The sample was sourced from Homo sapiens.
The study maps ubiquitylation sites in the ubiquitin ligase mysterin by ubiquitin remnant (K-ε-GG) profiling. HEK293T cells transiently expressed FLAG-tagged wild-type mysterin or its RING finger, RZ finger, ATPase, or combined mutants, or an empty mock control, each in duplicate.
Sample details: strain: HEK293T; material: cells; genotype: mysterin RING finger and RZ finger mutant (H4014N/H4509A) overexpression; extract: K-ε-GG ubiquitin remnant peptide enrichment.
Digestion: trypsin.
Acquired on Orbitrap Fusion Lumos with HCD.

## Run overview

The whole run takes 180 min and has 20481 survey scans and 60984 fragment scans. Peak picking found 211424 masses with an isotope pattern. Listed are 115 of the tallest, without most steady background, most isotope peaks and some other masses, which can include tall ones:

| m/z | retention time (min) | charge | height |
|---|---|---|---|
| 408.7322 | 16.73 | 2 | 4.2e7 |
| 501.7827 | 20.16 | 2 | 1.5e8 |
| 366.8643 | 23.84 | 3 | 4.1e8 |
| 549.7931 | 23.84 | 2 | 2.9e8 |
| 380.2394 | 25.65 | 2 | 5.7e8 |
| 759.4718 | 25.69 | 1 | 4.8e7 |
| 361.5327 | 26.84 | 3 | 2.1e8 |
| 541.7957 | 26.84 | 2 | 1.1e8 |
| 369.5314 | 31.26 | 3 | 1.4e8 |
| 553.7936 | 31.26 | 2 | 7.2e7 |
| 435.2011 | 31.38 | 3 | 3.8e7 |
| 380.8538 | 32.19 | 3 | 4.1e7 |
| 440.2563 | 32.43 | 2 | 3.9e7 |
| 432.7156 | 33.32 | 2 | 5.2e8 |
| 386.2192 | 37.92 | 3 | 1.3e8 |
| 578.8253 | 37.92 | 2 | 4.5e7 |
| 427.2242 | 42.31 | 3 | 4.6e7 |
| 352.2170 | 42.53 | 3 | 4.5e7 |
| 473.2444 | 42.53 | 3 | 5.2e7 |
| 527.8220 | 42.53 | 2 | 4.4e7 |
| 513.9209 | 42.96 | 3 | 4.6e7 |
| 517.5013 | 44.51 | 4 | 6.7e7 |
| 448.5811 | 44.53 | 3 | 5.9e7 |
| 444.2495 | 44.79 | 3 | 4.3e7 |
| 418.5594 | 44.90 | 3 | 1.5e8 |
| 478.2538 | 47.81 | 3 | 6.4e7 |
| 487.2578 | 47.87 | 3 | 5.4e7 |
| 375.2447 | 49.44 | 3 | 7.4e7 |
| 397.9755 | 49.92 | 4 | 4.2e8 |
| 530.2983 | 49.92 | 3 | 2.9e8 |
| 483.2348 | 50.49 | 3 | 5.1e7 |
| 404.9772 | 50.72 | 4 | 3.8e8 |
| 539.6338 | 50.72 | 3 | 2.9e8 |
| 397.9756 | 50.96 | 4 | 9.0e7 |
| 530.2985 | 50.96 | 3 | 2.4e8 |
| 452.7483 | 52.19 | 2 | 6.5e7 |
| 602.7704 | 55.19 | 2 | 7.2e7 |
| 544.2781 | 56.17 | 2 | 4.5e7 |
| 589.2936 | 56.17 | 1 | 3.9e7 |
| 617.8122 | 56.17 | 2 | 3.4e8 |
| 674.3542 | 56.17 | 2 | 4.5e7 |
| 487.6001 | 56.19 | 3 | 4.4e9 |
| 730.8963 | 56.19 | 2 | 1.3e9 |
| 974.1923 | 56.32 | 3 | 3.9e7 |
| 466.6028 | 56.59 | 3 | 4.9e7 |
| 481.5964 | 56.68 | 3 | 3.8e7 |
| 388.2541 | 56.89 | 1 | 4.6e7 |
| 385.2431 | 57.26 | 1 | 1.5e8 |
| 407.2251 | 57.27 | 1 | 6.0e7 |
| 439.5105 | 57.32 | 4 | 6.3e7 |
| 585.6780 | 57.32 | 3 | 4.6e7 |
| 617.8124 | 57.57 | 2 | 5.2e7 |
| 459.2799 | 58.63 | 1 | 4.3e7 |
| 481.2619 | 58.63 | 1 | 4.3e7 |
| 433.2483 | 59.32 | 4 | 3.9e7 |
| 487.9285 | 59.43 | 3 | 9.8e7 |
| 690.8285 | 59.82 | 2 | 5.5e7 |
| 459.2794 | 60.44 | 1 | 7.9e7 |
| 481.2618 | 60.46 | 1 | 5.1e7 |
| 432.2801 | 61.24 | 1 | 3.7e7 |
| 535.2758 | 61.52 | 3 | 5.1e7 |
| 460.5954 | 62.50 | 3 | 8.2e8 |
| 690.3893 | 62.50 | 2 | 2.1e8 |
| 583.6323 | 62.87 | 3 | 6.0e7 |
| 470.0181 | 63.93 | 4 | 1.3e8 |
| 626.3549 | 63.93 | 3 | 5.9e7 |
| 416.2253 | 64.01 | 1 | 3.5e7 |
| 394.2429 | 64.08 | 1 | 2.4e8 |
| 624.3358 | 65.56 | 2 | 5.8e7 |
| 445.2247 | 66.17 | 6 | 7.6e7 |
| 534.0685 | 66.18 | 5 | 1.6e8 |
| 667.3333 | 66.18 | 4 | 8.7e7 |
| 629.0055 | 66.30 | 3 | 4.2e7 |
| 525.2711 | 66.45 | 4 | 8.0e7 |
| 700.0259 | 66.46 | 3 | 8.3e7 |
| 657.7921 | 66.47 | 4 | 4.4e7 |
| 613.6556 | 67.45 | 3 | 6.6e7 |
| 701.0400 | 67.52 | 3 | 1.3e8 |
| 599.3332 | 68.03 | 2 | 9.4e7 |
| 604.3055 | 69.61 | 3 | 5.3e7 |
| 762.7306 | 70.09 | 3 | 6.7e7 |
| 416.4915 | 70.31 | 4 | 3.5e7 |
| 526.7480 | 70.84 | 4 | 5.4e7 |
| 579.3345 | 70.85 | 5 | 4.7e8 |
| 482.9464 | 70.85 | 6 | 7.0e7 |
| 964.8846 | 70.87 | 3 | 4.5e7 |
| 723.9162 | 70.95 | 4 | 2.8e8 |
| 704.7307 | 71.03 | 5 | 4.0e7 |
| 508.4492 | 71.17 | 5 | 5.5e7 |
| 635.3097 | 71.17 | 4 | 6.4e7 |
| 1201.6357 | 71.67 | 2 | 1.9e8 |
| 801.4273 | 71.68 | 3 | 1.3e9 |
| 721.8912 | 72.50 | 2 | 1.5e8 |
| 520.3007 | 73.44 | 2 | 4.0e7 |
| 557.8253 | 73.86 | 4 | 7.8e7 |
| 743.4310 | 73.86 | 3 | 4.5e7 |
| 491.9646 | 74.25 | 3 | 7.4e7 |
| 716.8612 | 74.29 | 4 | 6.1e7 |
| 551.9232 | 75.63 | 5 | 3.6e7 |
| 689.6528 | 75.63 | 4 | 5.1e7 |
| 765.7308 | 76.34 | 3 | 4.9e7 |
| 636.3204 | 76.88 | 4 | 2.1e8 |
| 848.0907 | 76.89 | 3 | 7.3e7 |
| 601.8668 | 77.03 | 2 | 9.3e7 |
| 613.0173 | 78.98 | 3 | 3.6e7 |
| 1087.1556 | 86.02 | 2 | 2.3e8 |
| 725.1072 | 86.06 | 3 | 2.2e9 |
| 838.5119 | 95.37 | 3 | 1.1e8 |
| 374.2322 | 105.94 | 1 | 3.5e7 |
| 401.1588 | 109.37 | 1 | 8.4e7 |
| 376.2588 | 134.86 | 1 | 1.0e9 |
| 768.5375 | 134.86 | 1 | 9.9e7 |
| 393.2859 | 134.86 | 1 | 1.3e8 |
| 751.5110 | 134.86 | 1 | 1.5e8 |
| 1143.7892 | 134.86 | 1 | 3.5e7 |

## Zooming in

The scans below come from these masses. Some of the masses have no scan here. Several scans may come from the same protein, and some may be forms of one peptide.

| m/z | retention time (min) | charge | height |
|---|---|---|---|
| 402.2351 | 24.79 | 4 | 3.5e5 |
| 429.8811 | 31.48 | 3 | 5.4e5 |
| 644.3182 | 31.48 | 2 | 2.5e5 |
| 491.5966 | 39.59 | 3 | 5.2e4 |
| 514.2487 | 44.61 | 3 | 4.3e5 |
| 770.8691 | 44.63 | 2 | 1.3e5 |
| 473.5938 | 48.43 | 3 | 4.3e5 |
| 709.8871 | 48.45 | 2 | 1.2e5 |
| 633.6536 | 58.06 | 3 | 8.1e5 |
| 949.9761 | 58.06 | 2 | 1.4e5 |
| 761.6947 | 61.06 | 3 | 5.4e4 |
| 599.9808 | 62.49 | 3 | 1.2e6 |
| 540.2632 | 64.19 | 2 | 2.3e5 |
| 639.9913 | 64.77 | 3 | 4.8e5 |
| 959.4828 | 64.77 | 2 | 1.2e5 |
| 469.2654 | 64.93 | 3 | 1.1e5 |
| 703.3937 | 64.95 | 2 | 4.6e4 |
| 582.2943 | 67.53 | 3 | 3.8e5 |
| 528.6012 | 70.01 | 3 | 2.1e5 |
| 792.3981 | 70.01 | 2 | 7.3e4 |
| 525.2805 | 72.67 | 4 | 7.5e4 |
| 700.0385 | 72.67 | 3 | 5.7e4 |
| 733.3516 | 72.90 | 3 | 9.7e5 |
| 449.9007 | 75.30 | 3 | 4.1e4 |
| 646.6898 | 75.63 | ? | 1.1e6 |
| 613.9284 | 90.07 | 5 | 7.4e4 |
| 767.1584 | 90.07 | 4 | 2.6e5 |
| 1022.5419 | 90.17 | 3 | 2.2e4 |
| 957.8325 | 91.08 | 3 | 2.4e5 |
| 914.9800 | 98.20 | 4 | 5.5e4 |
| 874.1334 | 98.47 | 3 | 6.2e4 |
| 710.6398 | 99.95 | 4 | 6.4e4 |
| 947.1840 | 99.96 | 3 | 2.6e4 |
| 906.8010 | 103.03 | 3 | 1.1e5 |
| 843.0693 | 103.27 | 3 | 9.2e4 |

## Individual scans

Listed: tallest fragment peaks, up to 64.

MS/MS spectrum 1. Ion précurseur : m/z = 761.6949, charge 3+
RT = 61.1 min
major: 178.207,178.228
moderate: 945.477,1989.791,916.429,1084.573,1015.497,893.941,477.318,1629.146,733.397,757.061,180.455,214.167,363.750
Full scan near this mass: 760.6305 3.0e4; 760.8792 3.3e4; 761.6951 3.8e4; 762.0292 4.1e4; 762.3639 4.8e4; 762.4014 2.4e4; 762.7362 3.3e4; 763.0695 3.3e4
Likeliest peptide: FVFHQEQVYC(+57.02)PDC(+57.02)AKK(+114.04)L
Match confidence: 0.45
Next best: FVFHQEQVYC(+57.02)PDC(+57.02)AK(+114.04)KL - 0.45
Protein: Isoform 1 of Four and a half LIM domains protein 1 (FHL1, Q13642-1) (or a close relative)
Fragment ions for the first candidate: 945.477 y(7), 916.429 b(7), 1015.497 b(8), 733.397 y(5)

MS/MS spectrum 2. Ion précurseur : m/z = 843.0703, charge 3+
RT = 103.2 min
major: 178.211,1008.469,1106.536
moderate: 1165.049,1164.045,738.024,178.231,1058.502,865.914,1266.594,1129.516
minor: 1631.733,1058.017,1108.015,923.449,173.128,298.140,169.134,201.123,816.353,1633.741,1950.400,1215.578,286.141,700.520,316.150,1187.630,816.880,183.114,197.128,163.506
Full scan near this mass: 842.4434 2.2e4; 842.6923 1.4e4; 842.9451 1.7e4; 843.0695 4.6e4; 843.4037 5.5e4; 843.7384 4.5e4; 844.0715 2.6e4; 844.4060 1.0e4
Likeliest peptide: VTDPVGDIVSFMHSFEEK(+114.04)YGR
Match confidence: 0.90
Protein: FAS-associated factor 2 (FAF2, Q96CS3)
Fragment ions: 1008.469 y(16)^2, 1106.536 y(18)^2, 1164.045 y(19)^2, 738.024 y(18)^3, 1058.502 b(18)-NH3^2, 865.914 y(13)^2, 1266.594 y(9), 1129.516 y(8), 1631.733 y(12), 1058.017 y(17)^2, 173.128 a(2), 298.140 b(3)-H2O, 169.134 PV-CO internal, 201.123 b(2), 816.353 y(12)^2, 286.141 GDI internal, 316.150 b(3), 816.880 b(15)^2, 183.114 b(2)-H2O, 197.128 PV internal

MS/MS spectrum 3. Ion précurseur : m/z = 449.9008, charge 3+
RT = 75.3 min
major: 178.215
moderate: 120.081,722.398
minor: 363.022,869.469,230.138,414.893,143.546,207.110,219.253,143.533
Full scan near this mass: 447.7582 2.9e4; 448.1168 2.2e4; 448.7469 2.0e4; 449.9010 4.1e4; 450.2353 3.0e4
Likeliest peptide: MSFLFSAFK(+114.04)R
Match confidence: 0.60
Protein: Charged multivesicular body protein 7 (CHMP7, Q8WUX9), if the peptide is right
Fragment ions: 120.081 imm. F, 722.398 y(5), 869.469 y(6)

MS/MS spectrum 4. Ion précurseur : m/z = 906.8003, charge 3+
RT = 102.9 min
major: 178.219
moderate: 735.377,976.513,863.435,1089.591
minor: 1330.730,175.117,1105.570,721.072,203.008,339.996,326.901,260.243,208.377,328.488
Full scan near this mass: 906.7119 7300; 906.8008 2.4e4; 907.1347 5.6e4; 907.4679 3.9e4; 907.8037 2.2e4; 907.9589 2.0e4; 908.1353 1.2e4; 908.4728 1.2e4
Likeliest peptide: GGGPTSSEQIMK(+114.04)TGALLLQGFIQDR
Match confidence: 0.90
Protein: Apoptosis regulator BAX (BAX, Q07812)
Fragment ions: 735.377 y(6), 976.513 y(8), 863.435 y(7), 1089.591 y(9), 1330.730 y(12), 175.117 y(1)

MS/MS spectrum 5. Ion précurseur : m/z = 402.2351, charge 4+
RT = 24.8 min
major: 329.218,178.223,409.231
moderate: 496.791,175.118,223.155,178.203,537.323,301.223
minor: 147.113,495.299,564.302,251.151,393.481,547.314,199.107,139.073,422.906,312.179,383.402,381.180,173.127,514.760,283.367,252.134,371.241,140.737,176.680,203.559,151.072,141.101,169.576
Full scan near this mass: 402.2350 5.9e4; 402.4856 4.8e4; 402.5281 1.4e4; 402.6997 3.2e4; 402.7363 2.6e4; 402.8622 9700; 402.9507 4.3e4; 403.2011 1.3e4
Likeliest peptide: none found

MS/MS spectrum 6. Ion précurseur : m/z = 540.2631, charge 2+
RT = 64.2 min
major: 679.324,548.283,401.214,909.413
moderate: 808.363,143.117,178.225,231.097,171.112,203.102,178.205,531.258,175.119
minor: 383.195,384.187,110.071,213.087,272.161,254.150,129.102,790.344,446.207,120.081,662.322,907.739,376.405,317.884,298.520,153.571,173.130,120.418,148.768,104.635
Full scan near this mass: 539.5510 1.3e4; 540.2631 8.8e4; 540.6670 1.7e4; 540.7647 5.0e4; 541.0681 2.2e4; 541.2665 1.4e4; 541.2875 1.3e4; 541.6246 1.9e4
Likeliest peptide: GLTEMFPER
Match confidence: 0.99
Protein: Mitochondrial import receptor subunit TOM22 homolog (TOMM22, Q9NS69)
Fragment ions: 548.283 y(4), 401.214 y(3), 909.413 y(7), 808.363 y(6), 143.117 a(2), 231.097 TE internal, 171.112 b(2), 203.102 TE-CO internal, 531.258 p-H2O^2, 175.119 y(1), 383.195 b(4)-H2O, 384.187 y(3)-NH3, 213.087 TE-H2O internal, 272.161 b(3), 254.150 b(3)-H2O, 446.207 y(7)-H2O^2, 120.081 imm. F

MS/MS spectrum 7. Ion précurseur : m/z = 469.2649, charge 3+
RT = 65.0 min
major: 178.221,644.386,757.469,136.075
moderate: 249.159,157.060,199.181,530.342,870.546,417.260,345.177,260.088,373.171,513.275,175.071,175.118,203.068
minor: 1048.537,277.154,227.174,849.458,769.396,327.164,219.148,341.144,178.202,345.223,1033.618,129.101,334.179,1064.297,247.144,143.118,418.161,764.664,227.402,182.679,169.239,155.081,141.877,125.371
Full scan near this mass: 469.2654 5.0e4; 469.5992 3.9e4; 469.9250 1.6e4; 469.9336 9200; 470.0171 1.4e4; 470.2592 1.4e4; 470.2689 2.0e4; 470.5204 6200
Likeliest peptide: SDGIYIINLK(+114.04)R
Match confidence: 0.99
Protein: Small ribosomal subunit protein uS2 (RPSA, P08865) (or a close relative)
Fragment ions: 644.386 y(4), 757.469 y(5), 136.075 imm. Y, 249.159 IY-CO internal, 199.181 II-CO internal, 530.342 y(3), 870.546 y(6), 417.260 y(2), 345.177 a(4), 260.088 b(3), 373.171 b(4), 175.071 a(2), 175.118 y(1), 203.068 b(2), 277.154 IY internal, 227.174 II internal, 1033.618 y(7), 334.179 GIY internal

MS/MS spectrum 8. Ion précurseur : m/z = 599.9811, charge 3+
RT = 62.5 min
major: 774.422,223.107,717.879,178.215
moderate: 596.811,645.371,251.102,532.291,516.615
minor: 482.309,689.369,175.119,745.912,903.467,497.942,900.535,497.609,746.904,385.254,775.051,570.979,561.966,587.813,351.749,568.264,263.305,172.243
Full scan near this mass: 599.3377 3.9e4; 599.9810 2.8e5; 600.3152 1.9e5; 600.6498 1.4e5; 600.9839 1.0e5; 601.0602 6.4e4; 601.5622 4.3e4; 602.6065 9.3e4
Likeliest peptide: SYLK(+114.04)EFRDYPPLR
Match confidence: 0.99
Protein: Very-long-chain enoyl-CoA reductase (TECR, Q9NZ01)
Fragment ions: 774.422 y(11)^2, 223.107 a(2), 717.879 y(10)^2, 596.811 y(9)^2, 645.371 y(5), 251.102 b(2), 532.291 y(8)^2, 516.615 y(11)^3, 482.309 y(4), 175.119 y(1), 385.254 y(3)

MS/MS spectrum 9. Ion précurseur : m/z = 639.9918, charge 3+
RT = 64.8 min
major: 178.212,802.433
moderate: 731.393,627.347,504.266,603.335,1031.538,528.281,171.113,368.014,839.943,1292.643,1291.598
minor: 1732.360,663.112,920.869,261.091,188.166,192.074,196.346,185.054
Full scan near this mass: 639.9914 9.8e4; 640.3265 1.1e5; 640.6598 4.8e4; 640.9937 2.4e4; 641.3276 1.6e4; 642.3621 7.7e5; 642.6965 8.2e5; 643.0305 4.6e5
Likeliest peptide: GLDK(+114.04)VMETQAQVDELK
Match confidence: 0.99
Protein: Vesicle-associated membrane protein 7 (VAMP7, P51809)
Fragment ions: 802.433 y(7), 731.393 y(6), 627.347 b(5), 504.266 y(4), 603.335 y(5), 1031.538 y(9), 528.281 b(4), 171.113 b(2), 261.091 ME internal

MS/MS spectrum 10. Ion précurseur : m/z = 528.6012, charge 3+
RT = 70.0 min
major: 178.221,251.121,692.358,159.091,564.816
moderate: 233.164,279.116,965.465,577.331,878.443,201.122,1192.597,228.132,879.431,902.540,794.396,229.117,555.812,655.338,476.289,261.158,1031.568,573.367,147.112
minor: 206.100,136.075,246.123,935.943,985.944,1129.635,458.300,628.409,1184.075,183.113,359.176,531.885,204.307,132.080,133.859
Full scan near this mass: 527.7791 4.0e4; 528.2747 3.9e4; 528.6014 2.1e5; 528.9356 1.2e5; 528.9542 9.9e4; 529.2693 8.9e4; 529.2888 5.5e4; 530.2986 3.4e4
Likeliest peptide: MFIGGLSWDTSK(+114.04)K
Match confidence: 0.95
Protein: Heterogeneous nuclear ribonucleoprotein D-like (HNRNPDL, O14979)
Fragment ions: 251.121 a(2), 692.358 y(5), 159.091 imm. W, 233.164 FI-CO internal, 279.116 b(2), 965.465 y(7), 577.331 y(4), 878.443 y(6), 201.122 LS internal, 1192.597 y(10), 228.132 IGG internal, 476.289 y(3), 261.158 FI internal, 147.112 y(1), 183.113 LS-H2O internal

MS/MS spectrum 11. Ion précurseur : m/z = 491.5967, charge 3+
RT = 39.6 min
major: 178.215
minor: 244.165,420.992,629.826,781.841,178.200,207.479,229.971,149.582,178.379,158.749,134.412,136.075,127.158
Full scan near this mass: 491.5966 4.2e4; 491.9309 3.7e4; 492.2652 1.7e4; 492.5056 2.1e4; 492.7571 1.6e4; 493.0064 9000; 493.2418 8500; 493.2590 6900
Likeliest peptide: LTTHK(+114.04)EELYPK
Match confidence: 0.60
Protein: Protein misato homolog 1 (MSTO1, Q9BUK6), if the peptide is right
Fragment ions: 244.165 y(2), 629.826 y(9)^2, 136.075 imm. Y

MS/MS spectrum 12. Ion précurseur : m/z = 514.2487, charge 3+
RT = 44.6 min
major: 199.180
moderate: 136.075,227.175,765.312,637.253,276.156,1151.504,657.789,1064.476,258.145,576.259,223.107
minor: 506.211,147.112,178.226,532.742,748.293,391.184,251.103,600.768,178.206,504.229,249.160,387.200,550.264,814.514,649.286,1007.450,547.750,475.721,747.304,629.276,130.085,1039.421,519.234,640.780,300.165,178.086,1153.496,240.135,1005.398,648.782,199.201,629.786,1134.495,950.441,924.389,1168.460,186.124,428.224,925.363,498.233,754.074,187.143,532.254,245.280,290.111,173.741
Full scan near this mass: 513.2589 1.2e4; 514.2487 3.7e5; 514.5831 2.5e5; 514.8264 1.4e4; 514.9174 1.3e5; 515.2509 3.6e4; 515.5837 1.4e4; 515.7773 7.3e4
Likeliest peptide: K(+114.04)SFNDDAM(+15.99)LIEK
Match confidence: 0.90
Protein: Methylcrotonoyl-CoA carboxylase subunit alpha, mitochondrial (MCCC1, Q96RQ3)
Fragment ions: 276.156 y(2), 1064.476 y(9), 258.145 y(2)-H2O, 147.112 y(1), 532.742 y(9)^2, 475.721 y(8)^2, 130.085 y(1)-NH3, 1039.421 b(8), 640.780 y(11)-H2O^2, 1134.495 b(9)-H2O, 950.441 y(8)

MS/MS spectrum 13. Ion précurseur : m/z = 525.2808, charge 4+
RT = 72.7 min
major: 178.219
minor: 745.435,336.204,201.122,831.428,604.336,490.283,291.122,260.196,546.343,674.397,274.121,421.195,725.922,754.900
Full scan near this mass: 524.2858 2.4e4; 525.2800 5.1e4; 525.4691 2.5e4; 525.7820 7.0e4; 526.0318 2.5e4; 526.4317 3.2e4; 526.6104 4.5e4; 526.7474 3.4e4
Likeliest peptide: LC(+57.02)FLDK(+114.04)VEPHATIAEIK
Match confidence: 0.90
Protein: Very-long-chain enoyl-CoA reductase (TECR, Q9NZ01)
Fragment ions: 745.435 y(7), 604.336 y(11)^2, 490.283 y(9)^2, 260.196 y(2), 674.397 y(6), 274.121 b(2), 421.195 b(3)

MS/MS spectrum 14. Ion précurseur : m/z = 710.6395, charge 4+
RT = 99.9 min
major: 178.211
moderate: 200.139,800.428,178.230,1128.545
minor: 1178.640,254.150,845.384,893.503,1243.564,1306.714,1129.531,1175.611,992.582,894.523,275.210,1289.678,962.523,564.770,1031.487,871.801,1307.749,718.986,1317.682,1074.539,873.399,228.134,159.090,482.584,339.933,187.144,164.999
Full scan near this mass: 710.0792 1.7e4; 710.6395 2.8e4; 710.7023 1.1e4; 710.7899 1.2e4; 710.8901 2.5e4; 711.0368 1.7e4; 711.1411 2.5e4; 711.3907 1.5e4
Likeliest peptide: NITLPHLESQSLSIQWVYNILDKK
Match confidence: 0.90
Protein: m7GpppX diphosphatase (DCPS, Q96C86)
Fragment ions: 200.139 a(2), 1178.640 y(9), 893.503 y(7), 1306.714 y(10), 992.582 y(8), 275.210 y(2), 1289.678 y(10)-NH3, 228.134 b(2), 159.090 imm. W

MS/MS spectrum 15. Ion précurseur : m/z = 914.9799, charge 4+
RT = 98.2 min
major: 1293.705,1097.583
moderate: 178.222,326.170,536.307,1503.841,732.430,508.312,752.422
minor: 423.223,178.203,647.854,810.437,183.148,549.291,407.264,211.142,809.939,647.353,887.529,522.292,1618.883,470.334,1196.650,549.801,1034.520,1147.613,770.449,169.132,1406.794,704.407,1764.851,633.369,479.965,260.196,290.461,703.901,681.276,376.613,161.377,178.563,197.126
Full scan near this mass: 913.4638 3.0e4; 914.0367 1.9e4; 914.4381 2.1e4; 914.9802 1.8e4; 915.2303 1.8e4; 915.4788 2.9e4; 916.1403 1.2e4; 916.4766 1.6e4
Likeliest peptide: VNIIPNALM(+15.99)TPLIPSSMIKSEDVTPM(+15.99)EVTAEKR
Match confidence: 0.30
Next best: VNIIPNALM(+15.99)TPLIPSSM(+15.99)IKSEDVTPMEVTAEKR - 0.10; VNIIPNALMTPLIPSSM(+15.99)IKSEDVTPM(+15.99)EVTAEKR - 0.05
Protein: Nuclear factor of activated T-cells 5 (NFAT5, O94916), if the peptide is right
Fragment ions for the first candidate: 1293.705 b(12), 1503.841 b(14), 508.312 PLIPS internal, 1406.794 b(13), 704.407 b(7)-H2O, 633.369 b(6)-H2O

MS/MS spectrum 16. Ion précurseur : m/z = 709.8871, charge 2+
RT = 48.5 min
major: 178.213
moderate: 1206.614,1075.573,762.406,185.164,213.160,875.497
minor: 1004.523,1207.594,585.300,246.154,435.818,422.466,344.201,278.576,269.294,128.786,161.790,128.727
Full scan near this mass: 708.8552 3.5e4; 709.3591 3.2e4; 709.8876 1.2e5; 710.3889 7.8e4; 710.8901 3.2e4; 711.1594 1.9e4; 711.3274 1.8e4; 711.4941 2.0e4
Likeliest peptide: VIMAELATK(+114.04)NSK
Match confidence: 0.75
Next best: VIMAELATKNSK(+114.04) - 0.10
Protein: Nicotinamide/nicotinic acid mononucleotide adenylyltransferase 1 (NMNAT1, Q9HAN9)
Fragment ions for the first candidate: 1206.614 y(10), 1075.573 y(9), 762.406 y(6), 185.164 a(2), 213.160 b(2), 875.497 y(7), 1004.523 y(8), 344.201 b(3)

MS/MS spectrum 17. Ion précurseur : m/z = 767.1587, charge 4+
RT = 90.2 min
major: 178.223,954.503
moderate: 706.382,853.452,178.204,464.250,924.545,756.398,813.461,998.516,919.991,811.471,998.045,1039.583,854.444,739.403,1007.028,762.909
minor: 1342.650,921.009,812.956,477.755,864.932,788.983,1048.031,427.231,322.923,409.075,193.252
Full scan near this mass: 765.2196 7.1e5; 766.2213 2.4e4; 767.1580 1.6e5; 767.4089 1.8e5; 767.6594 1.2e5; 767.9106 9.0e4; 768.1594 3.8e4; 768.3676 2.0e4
Likeliest peptide: GERLELLIDKTENLVDSSVTFK(+114.04)TTSR
Match confidence: 0.90
Protein: Vesicle-associated membrane protein 7 (VAMP7, P51809)
Fragment ions: 954.503 y(7), 706.382 y(5), 853.452 y(6), 464.250 y(4), 924.545 b(8), 756.398 b(13)^2, 813.461 b(14)^2 isotope, 998.516 b(18)-NH3^2, 919.991 b(16)^2, 811.471 b(7), 1039.583 b(9), 1007.028 b(18)^2, 762.909 p-NH3^4, 1342.650 y(11), 812.956 b(14)^2, 477.755 y(7)^2, 1048.031 b(19)-NH3^2, 427.231 y(6)^2

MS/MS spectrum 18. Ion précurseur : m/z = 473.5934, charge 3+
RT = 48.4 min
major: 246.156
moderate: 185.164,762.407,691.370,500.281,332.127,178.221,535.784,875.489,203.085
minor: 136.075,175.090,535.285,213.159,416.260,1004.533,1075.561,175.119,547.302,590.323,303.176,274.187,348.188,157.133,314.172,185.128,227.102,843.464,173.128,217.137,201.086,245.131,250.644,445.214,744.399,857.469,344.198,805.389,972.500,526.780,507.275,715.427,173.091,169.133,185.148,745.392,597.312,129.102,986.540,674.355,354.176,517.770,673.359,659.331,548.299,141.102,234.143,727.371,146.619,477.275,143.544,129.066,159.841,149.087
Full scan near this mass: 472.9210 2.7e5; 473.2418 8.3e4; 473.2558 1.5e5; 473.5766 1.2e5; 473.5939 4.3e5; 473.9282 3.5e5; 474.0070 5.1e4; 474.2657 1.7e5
Likeliest peptide: VIMAELATK(+114.04)NSK
Match confidence: 0.99
Protein: Nicotinamide/nicotinic acid mononucleotide adenylyltransferase 1 (NMNAT1, Q9HAN9)
Fragment ions: 185.164 a(2), 762.407 y(6), 691.370 y(5), 332.127 MAE internal, 875.489 y(7), 213.159 b(2), 1004.533 y(8), 1075.561 y(9), 590.323 y(4), 348.188 y(3), 314.172 AEL internal, 744.399 y(6)-H2O, 857.469 y(7)-H2O, 344.198 b(3), 129.102 y(1)-H2O, 673.359 y(5)-H2O, 234.143 y(2)

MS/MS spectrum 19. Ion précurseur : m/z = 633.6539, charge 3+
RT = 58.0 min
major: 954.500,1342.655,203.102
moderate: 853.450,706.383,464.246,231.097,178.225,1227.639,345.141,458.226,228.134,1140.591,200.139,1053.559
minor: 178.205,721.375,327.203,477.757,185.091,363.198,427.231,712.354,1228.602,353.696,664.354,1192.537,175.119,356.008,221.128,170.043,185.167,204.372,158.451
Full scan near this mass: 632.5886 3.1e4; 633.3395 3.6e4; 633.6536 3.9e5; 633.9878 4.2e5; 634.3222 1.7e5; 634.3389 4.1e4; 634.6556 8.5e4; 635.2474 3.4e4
Against scan 17, the neutral mass is about 1166.67 Da lighter. Shared peaks include that scan's y(4), y(5), y(6), y(6)^2, y(7), y(7)^2 and y(11).
Likeliest peptide: TENLVDSSVTFK(+114.04)TTSR
Match confidence: 0.99
Protein: Vesicle-associated membrane protein 7 (VAMP7, P51809)
Fragment ions: 954.500 y(7), 1342.655 y(11), 203.102 a(2), 853.450 y(6), 706.383 y(5), 464.246 y(4), 231.097 b(2), 1227.639 y(10), 345.141 b(3), 458.226 b(4), 228.134 NL internal, 1140.591 y(9), 200.139 NL-CO internal, 1053.559 y(8), 721.375 y(12)^2, 327.203 NLV internal, 477.757 y(7)^2, 363.198 y(3), 427.231 y(6)^2, 712.354 y(12)-H2O^2, 353.696 y(5)^2, 175.119 y(1)

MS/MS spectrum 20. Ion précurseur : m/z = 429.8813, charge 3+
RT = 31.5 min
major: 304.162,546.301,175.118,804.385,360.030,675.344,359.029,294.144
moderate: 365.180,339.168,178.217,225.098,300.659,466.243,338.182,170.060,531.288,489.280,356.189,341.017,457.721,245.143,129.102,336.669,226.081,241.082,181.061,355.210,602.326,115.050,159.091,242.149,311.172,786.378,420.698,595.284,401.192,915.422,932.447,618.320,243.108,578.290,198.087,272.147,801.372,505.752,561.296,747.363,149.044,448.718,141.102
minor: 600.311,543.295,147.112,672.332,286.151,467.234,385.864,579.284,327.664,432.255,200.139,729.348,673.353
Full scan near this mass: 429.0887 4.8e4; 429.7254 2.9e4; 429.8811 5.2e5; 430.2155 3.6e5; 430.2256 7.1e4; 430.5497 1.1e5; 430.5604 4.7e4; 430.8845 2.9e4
Likeliest peptide: QNLQEEK(+114.04)ER
Match confidence: 0.99
Protein: FAS-associated factor 2 (FAF2, Q96CS3)
Fragment ions: 304.162 y(2), 546.301 y(3), 175.118 y(1), 804.385 y(5), 675.344 y(4), 339.168 b(3)-NH3, 225.098 b(2)-H2O, 466.243 b(4)-H2O, 338.182 b(3)-H2O, 356.189 b(3), 457.721 y(6)-H2O^2, 226.081 b(2)-NH3, 242.149 LQ internal, 786.378 y(5)-H2O, 595.284 b(5)-H2O, 915.422 y(6)-NH3, 932.447 y(6), 243.108 b(2), 286.151 y(2)-H2O, 467.234 b(4)-NH3

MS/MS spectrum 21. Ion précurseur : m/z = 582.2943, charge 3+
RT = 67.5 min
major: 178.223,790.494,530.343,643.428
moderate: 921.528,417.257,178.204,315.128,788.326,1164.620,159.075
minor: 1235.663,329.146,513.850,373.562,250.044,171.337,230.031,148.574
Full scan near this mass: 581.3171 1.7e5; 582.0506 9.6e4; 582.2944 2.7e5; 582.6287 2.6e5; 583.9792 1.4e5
Likeliest peptide: GTTSYADQMFLLK(+114.04)R
Match confidence: 0.99
Protein: Short transient receptor potential channel 4-associated protein (TRPC4AP, Q8TEL6)
Fragment ions: 790.494 y(5), 530.343 y(3), 643.428 y(4), 921.528 y(6), 417.257 y(2), 315.128 ADQ internal, 1164.620 y(8), 159.075 b(2), 1235.663 y(9), 329.146 b(4)-H2O

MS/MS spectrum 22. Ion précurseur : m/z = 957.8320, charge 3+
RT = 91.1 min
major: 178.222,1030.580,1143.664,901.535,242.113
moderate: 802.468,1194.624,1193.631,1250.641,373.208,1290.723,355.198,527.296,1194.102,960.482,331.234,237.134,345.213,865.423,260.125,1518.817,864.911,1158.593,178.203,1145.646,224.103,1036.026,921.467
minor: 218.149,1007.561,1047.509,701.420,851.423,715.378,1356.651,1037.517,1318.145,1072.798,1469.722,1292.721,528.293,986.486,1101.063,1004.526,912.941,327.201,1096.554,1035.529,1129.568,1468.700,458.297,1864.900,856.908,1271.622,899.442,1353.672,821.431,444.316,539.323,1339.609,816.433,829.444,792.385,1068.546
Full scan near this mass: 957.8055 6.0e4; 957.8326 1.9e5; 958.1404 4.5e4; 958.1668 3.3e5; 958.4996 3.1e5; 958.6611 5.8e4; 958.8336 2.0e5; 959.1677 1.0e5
Likeliest peptide: GTTILAK(+114.04)HAWC(+57.02)GGNFLEVTEQILAK
Match confidence: 0.99
Protein: Vesicle-associated membrane protein 7 (VAMP7, P51809)
Fragment ions: 1030.580 y(9), 1143.664 y(10), 901.535 y(8), 242.113 b(3)-H2O, 802.468 y(7), 1194.624 b(10) isotope, 1193.631 b(10), 373.208 b(4), 1290.723 y(11), 355.198 b(4)-H2O, 331.234 y(3), 345.213 a(4), 260.125 b(3), 1518.817 y(14), 864.911 b(15)^2, 1036.026 b(18)^2 isotope, 921.467 b(16)^2, 218.149 y(2), 1007.561 b(9), 701.420 y(6), 912.941 b(16)-NH3^2, 1035.529 b(18)^2, 1864.900 y(16), 1353.672 b(11), 444.316 y(4), 539.323 b(6)-H2O

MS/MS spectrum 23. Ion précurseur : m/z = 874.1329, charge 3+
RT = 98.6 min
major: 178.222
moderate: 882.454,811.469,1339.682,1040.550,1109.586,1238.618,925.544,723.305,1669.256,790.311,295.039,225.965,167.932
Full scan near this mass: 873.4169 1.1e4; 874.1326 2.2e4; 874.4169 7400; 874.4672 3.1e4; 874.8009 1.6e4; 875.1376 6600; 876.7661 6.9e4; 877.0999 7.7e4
Likeliest peptide: GERLELLIDK(+114.04)TENLVDSSVTFK
Match confidence: 0.60
Protein: Vesicle-associated membrane protein 7 (VAMP7, P51809), if the peptide is right
Fragment ions: 882.454 y(8), 811.469 b(7), 1339.682 y(12), 1109.586 y(10), 1238.618 y(11)

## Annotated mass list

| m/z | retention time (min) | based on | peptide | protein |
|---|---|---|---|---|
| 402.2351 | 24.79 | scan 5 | unassigned | - |
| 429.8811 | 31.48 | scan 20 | QNLQEEK(+114.04)ER | FAF2 |
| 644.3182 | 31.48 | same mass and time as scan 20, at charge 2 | QNLQEEK(+114.04)ER | FAF2 |
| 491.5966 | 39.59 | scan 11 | LTTHK(+114.04)EELYPK (uncertain) | MSTO1, if the peptide is right |
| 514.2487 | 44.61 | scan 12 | K(+114.04)SFNDDAM(+15.99)LIEK | MCCC1 |
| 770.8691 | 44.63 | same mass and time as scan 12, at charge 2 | K(+114.04)SFNDDAM(+15.99)LIEK | MCCC1 |
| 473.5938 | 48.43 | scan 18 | VIMAELATK(+114.04)NSK | NMNAT1 |
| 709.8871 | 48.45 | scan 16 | VIMAELATK(+114.04)NSK (site uncertain) | NMNAT1 |
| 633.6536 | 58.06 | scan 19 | TENLVDSSVTFK(+114.04)TTSR | VAMP7 |
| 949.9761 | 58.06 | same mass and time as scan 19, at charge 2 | TENLVDSSVTFK(+114.04)TTSR | VAMP7 |
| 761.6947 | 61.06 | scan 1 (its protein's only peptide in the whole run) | FVFHQEQVYC(+57.02)PDC(+57.02)AKK(+114.04)L (site uncertain) | FHL1 (or a close relative) (rests on one peptide) |
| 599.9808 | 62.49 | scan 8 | SYLK(+114.04)EFRDYPPLR | TECR |
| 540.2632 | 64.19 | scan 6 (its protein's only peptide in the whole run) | GLTEMFPER | TOMM22 (rests on one peptide) |
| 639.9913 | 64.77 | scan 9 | GLDK(+114.04)VMETQAQVDELK | VAMP7 |
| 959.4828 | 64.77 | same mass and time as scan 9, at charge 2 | GLDK(+114.04)VMETQAQVDELK | VAMP7 |
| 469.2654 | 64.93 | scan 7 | SDGIYIINLK(+114.04)R | RPSA (or a close relative) |
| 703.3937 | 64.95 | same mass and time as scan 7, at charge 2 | SDGIYIINLK(+114.04)R | RPSA (or a close relative) |
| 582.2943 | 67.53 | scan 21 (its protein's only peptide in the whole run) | GTTSYADQMFLLK(+114.04)R | TRPC4AP (rests on one peptide) |
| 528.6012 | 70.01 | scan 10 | MFIGGLSWDTSK(+114.04)K | HNRNPDL |
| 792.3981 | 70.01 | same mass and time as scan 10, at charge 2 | MFIGGLSWDTSK(+114.04)K | HNRNPDL |
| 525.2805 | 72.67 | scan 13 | LC(+57.02)FLDK(+114.04)VEPHATIAEIK | TECR |
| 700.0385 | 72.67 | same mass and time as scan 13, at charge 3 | LC(+57.02)FLDK(+114.04)VEPHATIAEIK | TECR |
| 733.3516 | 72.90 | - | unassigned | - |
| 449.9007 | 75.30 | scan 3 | MSFLFSAFK(+114.04)R (uncertain) | CHMP7, if the peptide is right |
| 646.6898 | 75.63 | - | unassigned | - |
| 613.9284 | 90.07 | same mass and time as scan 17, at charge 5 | GERLELLIDKTENLVDSSVTFK(+114.04)TTSR | VAMP7 |
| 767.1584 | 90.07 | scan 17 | GERLELLIDKTENLVDSSVTFK(+114.04)TTSR | VAMP7 |
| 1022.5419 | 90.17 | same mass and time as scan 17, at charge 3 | GERLELLIDKTENLVDSSVTFK(+114.04)TTSR | VAMP7 |
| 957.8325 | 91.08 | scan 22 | GTTILAK(+114.04)HAWC(+57.02)GGNFLEVTEQILAK | VAMP7 |
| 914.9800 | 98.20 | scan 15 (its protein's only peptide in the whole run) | VNIIPNALM(+15.99)TPLIPSSMIKSEDVTPM(+15.99)EVTAEKR (only a guess) | NFAT5, if the peptide is right (rests on one peptide) |
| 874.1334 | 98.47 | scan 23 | GERLELLIDK(+114.04)TENLVDSSVTFK (uncertain) | VAMP7, if the peptide is right |
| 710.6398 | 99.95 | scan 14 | NITLPHLESQSLSIQWVYNILDKK | DCPS |
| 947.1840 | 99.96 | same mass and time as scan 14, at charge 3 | NITLPHLESQSLSIQWVYNILDKK | DCPS |
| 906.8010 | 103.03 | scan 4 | GGGPTSSEQIMK(+114.04)TGALLLQGFIQDR | BAX |
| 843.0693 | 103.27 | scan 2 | VTDPVGDIVSFMHSFEEK(+114.04)YGR | FAF2 |

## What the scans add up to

- Scans 2 and 20: 2 peptides of FAS-associated factor 2 (FAF2, Q96CS3). These scans cover residues 129-149 and 337-345 of its 445 residues.
- Scans 8 and 13: 2 peptides of Very-long-chain enoyl-CoA reductase (TECR, Q9NZ01). These scans cover residues 17-33 and 288-300 of its 308 residues.
- Scans 9, 17, 19 and 22: 4 peptides of Vesicle-associated membrane protein 7 (VAMP7, P51809). These scans cover residues 11-35, 122-137 and 151-176 of its 220 residues. Scan 23 may belong here too.